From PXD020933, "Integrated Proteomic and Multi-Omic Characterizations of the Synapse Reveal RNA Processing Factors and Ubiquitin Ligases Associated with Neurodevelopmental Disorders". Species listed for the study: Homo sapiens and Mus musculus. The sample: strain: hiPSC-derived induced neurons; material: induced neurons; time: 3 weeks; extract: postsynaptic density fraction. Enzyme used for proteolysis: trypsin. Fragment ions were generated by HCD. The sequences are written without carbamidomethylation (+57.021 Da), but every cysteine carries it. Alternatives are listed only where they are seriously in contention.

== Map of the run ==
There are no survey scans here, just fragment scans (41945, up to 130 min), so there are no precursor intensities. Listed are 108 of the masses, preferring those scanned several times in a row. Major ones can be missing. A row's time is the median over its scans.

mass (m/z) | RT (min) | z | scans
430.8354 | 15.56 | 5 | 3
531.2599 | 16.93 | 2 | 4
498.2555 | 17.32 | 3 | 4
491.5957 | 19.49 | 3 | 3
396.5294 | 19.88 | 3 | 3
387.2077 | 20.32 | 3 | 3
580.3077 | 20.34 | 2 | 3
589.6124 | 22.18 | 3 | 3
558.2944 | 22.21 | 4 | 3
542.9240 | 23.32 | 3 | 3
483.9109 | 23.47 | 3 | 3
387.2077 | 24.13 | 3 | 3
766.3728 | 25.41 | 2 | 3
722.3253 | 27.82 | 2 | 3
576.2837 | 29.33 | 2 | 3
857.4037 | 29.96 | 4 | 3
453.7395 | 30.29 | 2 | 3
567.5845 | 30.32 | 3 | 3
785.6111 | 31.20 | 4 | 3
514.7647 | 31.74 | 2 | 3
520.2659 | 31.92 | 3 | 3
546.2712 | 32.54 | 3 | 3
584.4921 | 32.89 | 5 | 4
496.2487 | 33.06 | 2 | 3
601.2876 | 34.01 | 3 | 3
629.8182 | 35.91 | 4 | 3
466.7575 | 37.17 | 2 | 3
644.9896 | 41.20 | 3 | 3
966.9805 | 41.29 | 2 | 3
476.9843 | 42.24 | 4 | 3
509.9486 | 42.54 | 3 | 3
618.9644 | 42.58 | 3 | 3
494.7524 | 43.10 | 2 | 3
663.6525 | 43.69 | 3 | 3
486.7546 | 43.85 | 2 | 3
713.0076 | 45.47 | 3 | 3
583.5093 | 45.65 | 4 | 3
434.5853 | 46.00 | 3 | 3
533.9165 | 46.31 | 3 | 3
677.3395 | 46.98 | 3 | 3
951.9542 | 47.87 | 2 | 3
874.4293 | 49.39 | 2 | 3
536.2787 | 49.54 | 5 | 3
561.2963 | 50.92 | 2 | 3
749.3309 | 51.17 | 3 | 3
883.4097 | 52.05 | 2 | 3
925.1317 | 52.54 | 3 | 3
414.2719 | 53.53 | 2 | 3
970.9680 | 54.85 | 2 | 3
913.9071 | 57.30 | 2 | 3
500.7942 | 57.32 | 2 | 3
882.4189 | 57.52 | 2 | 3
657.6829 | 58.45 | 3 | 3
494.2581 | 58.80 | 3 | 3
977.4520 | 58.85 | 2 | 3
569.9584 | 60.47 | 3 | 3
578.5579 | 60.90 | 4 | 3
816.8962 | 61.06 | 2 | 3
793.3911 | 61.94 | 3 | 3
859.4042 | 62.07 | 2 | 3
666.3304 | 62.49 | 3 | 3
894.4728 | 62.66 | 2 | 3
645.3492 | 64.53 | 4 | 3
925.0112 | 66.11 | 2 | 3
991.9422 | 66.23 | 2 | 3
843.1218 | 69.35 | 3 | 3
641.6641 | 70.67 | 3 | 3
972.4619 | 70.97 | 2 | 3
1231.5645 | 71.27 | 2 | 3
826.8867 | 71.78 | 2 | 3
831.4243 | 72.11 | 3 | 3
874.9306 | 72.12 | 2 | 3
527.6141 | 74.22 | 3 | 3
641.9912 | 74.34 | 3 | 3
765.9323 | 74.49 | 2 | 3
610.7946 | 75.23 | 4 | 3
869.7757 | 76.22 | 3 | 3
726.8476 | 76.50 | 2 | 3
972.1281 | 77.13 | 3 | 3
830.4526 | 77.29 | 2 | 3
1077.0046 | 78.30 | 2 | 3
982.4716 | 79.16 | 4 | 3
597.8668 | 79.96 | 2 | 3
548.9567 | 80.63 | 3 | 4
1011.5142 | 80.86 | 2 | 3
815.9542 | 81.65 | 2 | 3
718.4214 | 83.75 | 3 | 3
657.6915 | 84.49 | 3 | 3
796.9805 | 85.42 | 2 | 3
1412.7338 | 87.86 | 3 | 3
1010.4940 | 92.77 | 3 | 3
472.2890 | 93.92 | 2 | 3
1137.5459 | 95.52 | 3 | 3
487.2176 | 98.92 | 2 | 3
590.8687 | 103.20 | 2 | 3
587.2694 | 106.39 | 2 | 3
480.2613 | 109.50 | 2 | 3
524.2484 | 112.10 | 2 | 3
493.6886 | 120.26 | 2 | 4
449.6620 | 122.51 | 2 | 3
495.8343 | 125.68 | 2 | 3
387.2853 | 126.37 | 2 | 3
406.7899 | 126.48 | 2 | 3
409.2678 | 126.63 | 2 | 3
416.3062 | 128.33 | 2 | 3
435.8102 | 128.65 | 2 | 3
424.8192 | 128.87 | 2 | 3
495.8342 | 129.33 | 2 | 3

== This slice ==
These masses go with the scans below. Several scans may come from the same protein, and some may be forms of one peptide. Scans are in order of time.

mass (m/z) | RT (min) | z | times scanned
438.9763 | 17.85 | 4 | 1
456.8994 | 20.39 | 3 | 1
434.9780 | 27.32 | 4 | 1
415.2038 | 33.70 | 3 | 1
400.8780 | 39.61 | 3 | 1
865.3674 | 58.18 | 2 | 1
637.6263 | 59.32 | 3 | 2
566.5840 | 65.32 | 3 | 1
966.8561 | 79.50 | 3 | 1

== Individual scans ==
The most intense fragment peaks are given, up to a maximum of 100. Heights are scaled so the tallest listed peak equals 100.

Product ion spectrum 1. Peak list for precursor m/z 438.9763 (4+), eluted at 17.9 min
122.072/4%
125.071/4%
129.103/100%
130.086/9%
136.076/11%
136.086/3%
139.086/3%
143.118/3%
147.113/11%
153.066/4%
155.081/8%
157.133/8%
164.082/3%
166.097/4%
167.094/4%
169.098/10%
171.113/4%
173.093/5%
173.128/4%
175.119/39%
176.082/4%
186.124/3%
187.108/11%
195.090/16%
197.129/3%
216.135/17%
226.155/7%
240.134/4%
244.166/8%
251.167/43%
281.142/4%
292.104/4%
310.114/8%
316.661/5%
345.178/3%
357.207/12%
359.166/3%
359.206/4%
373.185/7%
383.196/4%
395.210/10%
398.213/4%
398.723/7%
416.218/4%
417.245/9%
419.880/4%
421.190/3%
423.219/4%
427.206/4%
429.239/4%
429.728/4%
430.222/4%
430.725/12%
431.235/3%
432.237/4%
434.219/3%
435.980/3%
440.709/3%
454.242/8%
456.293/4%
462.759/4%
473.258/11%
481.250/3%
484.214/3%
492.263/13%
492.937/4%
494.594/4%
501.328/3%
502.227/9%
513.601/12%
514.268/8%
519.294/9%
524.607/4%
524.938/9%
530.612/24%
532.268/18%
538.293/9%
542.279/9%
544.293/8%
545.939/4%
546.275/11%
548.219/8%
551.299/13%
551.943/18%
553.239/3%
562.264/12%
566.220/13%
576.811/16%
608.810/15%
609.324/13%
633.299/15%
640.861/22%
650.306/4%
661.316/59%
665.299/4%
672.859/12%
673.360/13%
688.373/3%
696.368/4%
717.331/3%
Fragment assignments: 175.119 -> y1, 501.328 -> y4, 251.167 -> y4++, 357.207 -> y6++, 430.725 -> y7++, 551.299 -> y9++, 608.810 -> y10++, 672.859 -> y11++, 494.594 -> y12+++, 513.601 -> y13+++, 551.943 -> y14+++, 383.196 -> b7++, 398.723 -> y7-CH4SO++, 519.294 -> y9-CH4SO++, 576.811 -> y10-CH4SO++, 640.861 -> y11-CH4SO++, 187.108 -> a2, 310.114 -> int DGH, 673.360 -> y11++ iso1
Putative IDs: {"VDGHKDIQM[+15.9949]PDGIRR": "99%"}
Source protein: Cytoplasmic dynein 1 heavy chain 1 (DYNC1H1, Q14204)

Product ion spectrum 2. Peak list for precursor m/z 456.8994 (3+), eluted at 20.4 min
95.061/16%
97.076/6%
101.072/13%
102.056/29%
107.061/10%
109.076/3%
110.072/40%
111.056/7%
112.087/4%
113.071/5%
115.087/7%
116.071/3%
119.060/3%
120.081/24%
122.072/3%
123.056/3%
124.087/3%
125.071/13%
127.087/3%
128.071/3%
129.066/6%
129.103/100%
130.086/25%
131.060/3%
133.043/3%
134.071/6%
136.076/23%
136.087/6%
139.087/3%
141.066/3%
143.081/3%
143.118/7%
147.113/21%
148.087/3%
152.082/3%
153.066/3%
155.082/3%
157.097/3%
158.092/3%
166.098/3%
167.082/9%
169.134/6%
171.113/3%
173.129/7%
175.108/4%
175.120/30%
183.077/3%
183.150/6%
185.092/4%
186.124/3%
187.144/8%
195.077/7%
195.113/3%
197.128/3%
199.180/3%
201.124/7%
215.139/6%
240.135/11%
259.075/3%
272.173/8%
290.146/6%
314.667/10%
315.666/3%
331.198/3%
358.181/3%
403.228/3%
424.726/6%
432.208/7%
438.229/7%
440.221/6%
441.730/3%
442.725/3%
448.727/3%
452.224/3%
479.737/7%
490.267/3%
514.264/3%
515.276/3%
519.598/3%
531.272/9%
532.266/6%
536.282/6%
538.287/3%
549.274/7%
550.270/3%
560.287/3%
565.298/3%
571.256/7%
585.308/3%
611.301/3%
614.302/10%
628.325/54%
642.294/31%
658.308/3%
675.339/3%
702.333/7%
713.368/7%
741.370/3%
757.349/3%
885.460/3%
Fragment assignments: 175.120 -> y1, 272.173 -> y2, 432.208 -> y3, 531.272 -> y4, 628.325 -> y5, 314.667 -> y5++, 571.256 -> b5, 642.294 -> b6, 741.370 -> b7, 158.092 -> y1-NH3, 611.301 -> y5-NH3, 614.302 -> a6, 713.368 -> a7, 101.072 -> imm(Q), 112.087 -> imm(R-NH3), 133.043 -> imm(C(cam))
Putative IDs: {"NGRDQAVPVCPR": "99%"}
Source protein: Isoform 4 of MAP7 domain-containing protein 1 (MAP7D1, Q3KQU3-4) (or a close relative)

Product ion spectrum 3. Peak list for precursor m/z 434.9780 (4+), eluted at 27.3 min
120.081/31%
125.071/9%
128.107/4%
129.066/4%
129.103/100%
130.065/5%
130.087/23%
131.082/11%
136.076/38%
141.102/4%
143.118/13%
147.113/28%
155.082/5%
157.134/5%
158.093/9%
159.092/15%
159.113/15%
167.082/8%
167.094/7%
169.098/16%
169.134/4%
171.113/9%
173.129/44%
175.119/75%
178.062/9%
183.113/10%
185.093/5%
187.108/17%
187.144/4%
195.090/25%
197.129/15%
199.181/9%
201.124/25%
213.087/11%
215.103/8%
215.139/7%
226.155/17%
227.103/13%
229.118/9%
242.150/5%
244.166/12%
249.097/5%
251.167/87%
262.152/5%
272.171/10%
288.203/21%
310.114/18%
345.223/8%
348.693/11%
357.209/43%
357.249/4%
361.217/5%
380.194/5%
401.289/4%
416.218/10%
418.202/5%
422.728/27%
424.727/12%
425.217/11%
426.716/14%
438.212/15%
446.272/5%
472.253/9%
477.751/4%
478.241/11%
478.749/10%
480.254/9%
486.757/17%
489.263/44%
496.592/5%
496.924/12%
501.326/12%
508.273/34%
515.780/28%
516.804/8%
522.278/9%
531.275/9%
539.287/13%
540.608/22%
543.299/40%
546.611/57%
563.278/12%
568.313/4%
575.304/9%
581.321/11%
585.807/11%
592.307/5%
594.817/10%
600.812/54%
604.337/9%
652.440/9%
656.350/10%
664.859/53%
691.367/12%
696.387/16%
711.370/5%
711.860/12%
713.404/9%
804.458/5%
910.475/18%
Relative to scan 1, the neutral mass is about 15.99 Da lighter. Shared peaks include scan 1's y1, y4, y4++ and y6++. Moved by the same mass, divided by the ion's charge: scan 1's y7++ to 422.728, y9++ to 543.299, y10++ to 600.812, y11++ to 664.859, y12+++ to 489.263.
Fragment assignments: 175.119 -> y1, 501.326 -> y4, 251.167 -> y4++, 713.404 -> y6, 357.209 -> y6++, 422.728 -> y7++, 486.757 -> y8++, 543.299 -> y9++, 600.812 -> y10++, 664.859 -> y11++, 489.263 -> y12+++, 508.273 -> y13+++, 546.611 -> y14+++, 215.103 -> b2, 158.093 -> y1-NH3, 348.693 -> y6-NH3++, 477.751 -> y8-H2O++, 478.241 -> y8-NH3++, 656.350 -> y11-NH3++, 187.108 -> a2, 310.114 -> int DGH, 438.212 -> int DGHK
Putative IDs: {"VDGHKDIQMPDGIRR": "99%"}
Source protein: Cytoplasmic dynein 1 heavy chain 1 (DYNC1H1, Q14204)

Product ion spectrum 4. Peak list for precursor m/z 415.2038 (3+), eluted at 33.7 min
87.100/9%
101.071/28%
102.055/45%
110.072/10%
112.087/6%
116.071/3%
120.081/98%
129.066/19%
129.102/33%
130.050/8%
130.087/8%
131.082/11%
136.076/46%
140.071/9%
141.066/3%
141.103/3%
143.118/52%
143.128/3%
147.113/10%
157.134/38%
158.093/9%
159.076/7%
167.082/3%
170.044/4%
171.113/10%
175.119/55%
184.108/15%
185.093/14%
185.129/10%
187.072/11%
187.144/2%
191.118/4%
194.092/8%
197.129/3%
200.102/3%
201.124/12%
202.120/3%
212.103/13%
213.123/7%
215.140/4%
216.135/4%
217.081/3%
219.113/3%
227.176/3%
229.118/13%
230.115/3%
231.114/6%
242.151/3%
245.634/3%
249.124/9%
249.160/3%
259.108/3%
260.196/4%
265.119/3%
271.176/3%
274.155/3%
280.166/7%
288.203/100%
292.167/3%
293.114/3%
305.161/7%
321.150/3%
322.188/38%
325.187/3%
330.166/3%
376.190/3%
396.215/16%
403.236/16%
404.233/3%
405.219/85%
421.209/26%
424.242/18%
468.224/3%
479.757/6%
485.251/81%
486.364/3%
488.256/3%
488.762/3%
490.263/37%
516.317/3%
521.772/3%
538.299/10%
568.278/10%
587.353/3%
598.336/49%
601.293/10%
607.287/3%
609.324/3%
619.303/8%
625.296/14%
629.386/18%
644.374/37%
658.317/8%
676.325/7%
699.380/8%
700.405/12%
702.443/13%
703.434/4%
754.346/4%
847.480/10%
Fragment assignments: 175.119 -> y1, 288.203 -> y2, 403.236 -> y3, 202.120 -> y3++, 490.263 -> y4, 245.634 -> y4++, 619.303 -> y5, 676.325 -> y6, 292.167 -> b2, 421.209 -> b3, 568.278 -> b4, 625.296 -> b5, 754.346 -> b6, 158.093 -> y1-NH3, 271.176 -> y2-NH3, 601.293 -> y5-H2O, 658.317 -> y6-H2O, 274.155 -> b2-H2O, 607.287 -> b5-H2O, 102.055 -> imm(E), 112.087 -> imm(R-NH3), 120.081 -> imm(F), 136.076 -> imm(Y)
Putative IDs: {"KYEFGESDLR": "99%"}
Source protein: Cytoplasmic dynein 1 heavy chain 1 (DYNC1H1, Q14204)

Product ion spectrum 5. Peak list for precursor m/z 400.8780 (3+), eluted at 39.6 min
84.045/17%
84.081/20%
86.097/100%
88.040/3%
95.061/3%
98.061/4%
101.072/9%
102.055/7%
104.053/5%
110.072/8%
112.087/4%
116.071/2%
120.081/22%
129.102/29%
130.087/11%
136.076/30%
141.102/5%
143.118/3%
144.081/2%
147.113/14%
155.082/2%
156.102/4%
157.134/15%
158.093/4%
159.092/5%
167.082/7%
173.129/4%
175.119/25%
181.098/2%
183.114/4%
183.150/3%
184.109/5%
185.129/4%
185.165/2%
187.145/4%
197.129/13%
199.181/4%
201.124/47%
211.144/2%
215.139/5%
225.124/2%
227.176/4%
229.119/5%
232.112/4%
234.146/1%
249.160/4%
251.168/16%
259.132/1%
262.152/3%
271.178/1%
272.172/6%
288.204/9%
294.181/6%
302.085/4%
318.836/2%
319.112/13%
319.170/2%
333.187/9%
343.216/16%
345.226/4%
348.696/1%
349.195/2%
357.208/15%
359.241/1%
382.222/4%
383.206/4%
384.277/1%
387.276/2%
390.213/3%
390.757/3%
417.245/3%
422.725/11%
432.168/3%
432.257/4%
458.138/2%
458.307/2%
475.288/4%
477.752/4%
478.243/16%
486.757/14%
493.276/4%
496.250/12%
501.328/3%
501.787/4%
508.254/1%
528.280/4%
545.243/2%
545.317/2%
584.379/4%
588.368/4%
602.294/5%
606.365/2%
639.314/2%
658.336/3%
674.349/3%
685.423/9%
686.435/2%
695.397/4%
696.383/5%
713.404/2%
Relative to scan 3, this peptide measures about 536.27 Da lighter. Shared peaks include scan 3's y1, y4, y4++, y6, y6++, y7++ and y8++.
Fragment assignments: 175.119 -> y1, 501.328 -> y4, 251.168 -> y4++, 713.404 -> y6, 357.208 -> y6++, 422.725 -> y7++, 486.757 -> y8++, 229.119 -> b2, 158.093 -> y1-NH3, 695.397 -> y6-H2O, 696.383 -> y6-NH3, 348.696 -> y6-NH3++, 477.752 -> y8-H2O++, 478.243 -> y8-NH3++, 88.040 -> a1, 201.124 -> a2, 84.045 -> imm(Q-NH3), 86.097 -> imm(L/I), 101.072 -> imm(Q), 104.053 -> imm(M), 112.087 -> imm(R-NH3)
Putative IDs: {"DIQMPDGIRR": "98%"}
Source protein: Cytoplasmic dynein 1 heavy chain 1 (DYNC1H1, Q14204)

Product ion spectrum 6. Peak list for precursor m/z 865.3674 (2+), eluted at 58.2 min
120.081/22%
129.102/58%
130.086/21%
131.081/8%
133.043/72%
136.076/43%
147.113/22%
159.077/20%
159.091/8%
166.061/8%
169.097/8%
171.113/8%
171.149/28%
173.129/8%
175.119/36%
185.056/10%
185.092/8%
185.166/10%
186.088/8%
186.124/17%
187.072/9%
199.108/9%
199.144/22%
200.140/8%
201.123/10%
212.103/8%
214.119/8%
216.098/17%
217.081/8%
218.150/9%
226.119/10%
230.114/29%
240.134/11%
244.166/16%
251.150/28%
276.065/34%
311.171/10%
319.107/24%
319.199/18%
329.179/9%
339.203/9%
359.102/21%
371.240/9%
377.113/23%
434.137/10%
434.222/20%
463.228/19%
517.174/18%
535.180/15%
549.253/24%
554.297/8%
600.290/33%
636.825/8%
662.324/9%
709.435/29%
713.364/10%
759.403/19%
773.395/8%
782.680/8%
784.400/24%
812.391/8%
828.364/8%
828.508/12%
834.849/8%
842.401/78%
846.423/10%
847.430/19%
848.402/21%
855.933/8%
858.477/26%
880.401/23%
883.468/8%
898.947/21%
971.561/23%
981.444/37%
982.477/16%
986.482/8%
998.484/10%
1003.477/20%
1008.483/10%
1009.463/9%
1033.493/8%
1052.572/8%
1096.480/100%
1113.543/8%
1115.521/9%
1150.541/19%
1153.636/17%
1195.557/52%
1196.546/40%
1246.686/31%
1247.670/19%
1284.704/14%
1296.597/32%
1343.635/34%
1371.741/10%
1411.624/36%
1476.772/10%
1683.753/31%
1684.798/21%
Fragment assignments: 147.113 -> y1, 218.150 -> y2, 319.199 -> y3, 434.222 -> y4, 549.253 -> y5, 662.324 -> y6, 880.401 -> y7, 981.444 -> y8, 1096.480 -> y9, 1195.557 -> y10, 1296.597 -> y11, 1411.624 -> y12, 159.077 -> b2, 319.107 -> b3, 434.137 -> b4, 535.180 -> b5, 129.102 -> y1-H2O, 130.086 -> y1-NH3, 200.140 -> y2-H2O, 201.123 -> y2-NH3, 517.174 -> b5-H2O, 131.081 -> a2, 359.102 -> int CDT-H2O, 377.113 -> int CDT, 133.043 -> imm(C(cam)), 159.091 -> imm(W)
Putative IDs: {"SACDTVDTW[+31.9898]LDDTAK": "90%"}
Source protein: Cytoplasmic dynein 1 heavy chain 1 (DYNC1H1, Q14204)

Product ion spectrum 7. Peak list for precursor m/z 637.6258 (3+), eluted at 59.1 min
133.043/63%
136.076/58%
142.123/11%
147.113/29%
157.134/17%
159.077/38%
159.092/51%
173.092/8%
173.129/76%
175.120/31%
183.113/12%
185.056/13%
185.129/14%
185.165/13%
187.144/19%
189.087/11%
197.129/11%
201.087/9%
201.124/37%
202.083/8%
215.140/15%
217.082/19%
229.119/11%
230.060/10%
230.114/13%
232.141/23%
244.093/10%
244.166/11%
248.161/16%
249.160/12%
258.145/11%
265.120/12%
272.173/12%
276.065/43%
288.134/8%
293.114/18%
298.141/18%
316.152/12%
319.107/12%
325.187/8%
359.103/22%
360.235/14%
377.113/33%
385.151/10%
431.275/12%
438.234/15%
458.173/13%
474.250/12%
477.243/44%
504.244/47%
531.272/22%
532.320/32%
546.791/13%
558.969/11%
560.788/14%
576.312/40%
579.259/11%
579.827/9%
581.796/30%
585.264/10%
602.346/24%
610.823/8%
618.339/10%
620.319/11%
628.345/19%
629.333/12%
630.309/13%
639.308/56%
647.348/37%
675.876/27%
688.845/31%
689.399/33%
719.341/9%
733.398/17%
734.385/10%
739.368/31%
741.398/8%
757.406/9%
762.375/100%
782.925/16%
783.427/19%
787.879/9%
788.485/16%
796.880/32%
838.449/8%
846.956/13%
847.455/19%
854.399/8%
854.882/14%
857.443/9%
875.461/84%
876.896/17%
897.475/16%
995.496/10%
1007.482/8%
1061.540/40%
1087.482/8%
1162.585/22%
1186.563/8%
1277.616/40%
Against scan 6, the neutral mass is about 181.14 Da heavier. Recurring here: that scan's b2 and b3. Shifted by that mass: scan 6's y7 to 1061.540 (y9 here), y8 to 1162.585 (y10 here), y9 to 1277.616 (y11 here).
Fragment assignments: 175.120 -> y1, 232.141 -> y2, 360.235 -> y3, 431.275 -> y4, 532.320 -> y5, 647.348 -> y6, 762.375 -> y7, 875.461 -> y8, 438.234 -> y8++, 1061.540 -> y9, 531.272 -> y9++, 1162.585 -> y10, 581.796 -> y10++, 1277.616 -> y11, 639.308 -> y11++, 688.845 -> y12++, 739.368 -> y13++, 796.880 -> y14++, 876.896 -> y15++, 159.077 -> b2, 319.107 -> b3, 629.333 -> y6-H2O, 857.443 -> y8-H2O, 787.879 -> y14-H2O++, 298.141 -> int DTV-H2O, 316.152 -> int DTV, 359.103 -> int CDT-H2O, 377.113 -> int CDT, 133.043 -> imm(C(cam)), 159.092 -> imm(W)
Putative IDs: {"SACDTVDTWLDDTAKGR": "99%"}
Source protein: Cytoplasmic dynein 1 heavy chain 1 (DYNC1H1, Q14204)

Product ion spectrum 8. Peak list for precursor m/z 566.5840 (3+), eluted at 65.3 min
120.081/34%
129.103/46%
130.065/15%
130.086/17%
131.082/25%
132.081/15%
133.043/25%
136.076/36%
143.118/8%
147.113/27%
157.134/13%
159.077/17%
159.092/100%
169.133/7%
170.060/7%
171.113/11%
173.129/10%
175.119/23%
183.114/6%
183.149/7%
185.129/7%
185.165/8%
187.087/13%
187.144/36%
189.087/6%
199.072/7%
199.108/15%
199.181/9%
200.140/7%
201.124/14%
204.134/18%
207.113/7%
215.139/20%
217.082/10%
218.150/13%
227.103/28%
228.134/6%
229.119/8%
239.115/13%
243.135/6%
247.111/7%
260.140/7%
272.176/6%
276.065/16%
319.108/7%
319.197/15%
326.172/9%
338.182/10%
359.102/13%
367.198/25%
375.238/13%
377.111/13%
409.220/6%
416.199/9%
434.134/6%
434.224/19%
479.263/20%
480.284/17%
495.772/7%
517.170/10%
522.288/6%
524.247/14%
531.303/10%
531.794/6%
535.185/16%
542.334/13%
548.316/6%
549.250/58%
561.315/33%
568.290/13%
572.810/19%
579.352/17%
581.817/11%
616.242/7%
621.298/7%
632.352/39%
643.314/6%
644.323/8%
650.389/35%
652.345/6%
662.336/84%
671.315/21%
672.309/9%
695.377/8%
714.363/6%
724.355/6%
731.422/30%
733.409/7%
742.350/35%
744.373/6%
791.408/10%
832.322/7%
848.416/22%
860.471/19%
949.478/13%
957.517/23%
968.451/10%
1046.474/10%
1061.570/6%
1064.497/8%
Relative to scan 6, this peptide measures about 31.99 Da lighter. Shared peaks include scan 6's b4, b5, y1, y2, y3, y4, y5 and y6. Moved by the same mass: that scan's y7 to 848.416, y9 to 1064.497.
Fragment assignments: 147.113 -> y1, 218.150 -> y2, 319.197 -> y3, 434.224 -> y4, 549.250 -> y5, 662.336 -> y6, 848.416 -> y7, 1064.497 -> y9, 159.077 -> b2, 319.108 -> b3, 434.134 -> b4, 535.185 -> b5, 129.103 -> y1-H2O, 130.086 -> y1-NH3, 200.140 -> y2-H2O, 201.124 -> y2-NH3, 644.323 -> y6-H2O, 416.199 -> y7-NH3++, 1046.474 -> y9-H2O, 517.170 -> b5-H2O, 616.242 -> b6-H2O, 832.322 -> b8-H2O, 131.082 -> a2, 359.102 -> int CDT-H2O, 377.111 -> int CDT, 133.043 -> imm(C(cam)), 159.092 -> imm(W)
Putative IDs: {"SACDTVDTWLDDTAK": "99%"}
Source protein: Cytoplasmic dynein 1 heavy chain 1 (DYNC1H1, Q14204)
Probable second peptide in the scan: THVADFAPEVAWVTR [z=3] - 175.119 -> y1, 239.115 -> b2, 338.182 -> b3, 375.238 -> y3, 409.220 -> b4, 524.247 -> b5, 561.315 -> y4, 632.352 -> y5, 671.315 -> b6, 731.422 -> y6, 742.350 -> b7, 957.517 -> y8, 968.451 -> b9

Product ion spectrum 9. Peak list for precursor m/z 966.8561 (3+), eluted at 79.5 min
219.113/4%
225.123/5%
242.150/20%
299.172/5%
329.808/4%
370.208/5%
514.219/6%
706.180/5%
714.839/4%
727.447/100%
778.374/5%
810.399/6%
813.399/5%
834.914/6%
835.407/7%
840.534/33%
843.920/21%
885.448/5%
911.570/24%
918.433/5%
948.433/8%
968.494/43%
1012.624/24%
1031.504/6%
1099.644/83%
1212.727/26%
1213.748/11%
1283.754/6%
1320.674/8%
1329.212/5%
Fragment assignments: 727.447 -> y6, 840.534 -> y7, 911.570 -> y8, 1012.624 -> y9, 1099.644 -> y10, 1212.727 -> y11, 1283.754 -> y12, 1329.212 -> y25++, 242.150 -> b2, 299.172 -> b3, 370.208 -> b4, 843.920 -> b16++, 1320.674 -> y25-NH3++, 225.123 -> b2-NH3, 834.914 -> b16-H2O++, 835.407 -> b16-NH3++
Putative IDs: {"LQGATCNNNKLSLSNAISTALPLTQLR": "90%"}
Source protein: Cytoplasmic dynein 1 heavy chain 1 (DYNC1H1, Q14204)

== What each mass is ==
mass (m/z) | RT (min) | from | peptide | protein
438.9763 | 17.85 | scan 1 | VDGHKDIQM[+15.9949]PDGIRR | DYNC1H1
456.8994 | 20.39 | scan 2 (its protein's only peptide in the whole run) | NGRDQAVPVCPR | MAP7D1 (or a close relative) (rests on one peptide)
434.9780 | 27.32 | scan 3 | VDGHKDIQMPDGIRR | DYNC1H1
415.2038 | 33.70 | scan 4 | KYEFGESDLR | DYNC1H1
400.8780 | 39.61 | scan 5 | DIQMPDGIRR | DYNC1H1
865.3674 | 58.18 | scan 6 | SACDTVDTW[+31.9898]LDDTAK | DYNC1H1
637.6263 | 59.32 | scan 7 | SACDTVDTWLDDTAKGR | DYNC1H1
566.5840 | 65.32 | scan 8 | SACDTVDTWLDDTAK | DYNC1H1
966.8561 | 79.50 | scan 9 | LQGATCNNNKLSLSNAISTALPLTQLR | DYNC1H1

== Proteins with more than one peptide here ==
- Scans 1, 3, 4, 5, 6, 7, 8 and 9: 6 peptides of Cytoplasmic dynein 1 heavy chain 1 (DYNC1H1, Q14204). These scans cover residues 4204-4230, 4288-4302 and 4565-4591 of its 4646 residues.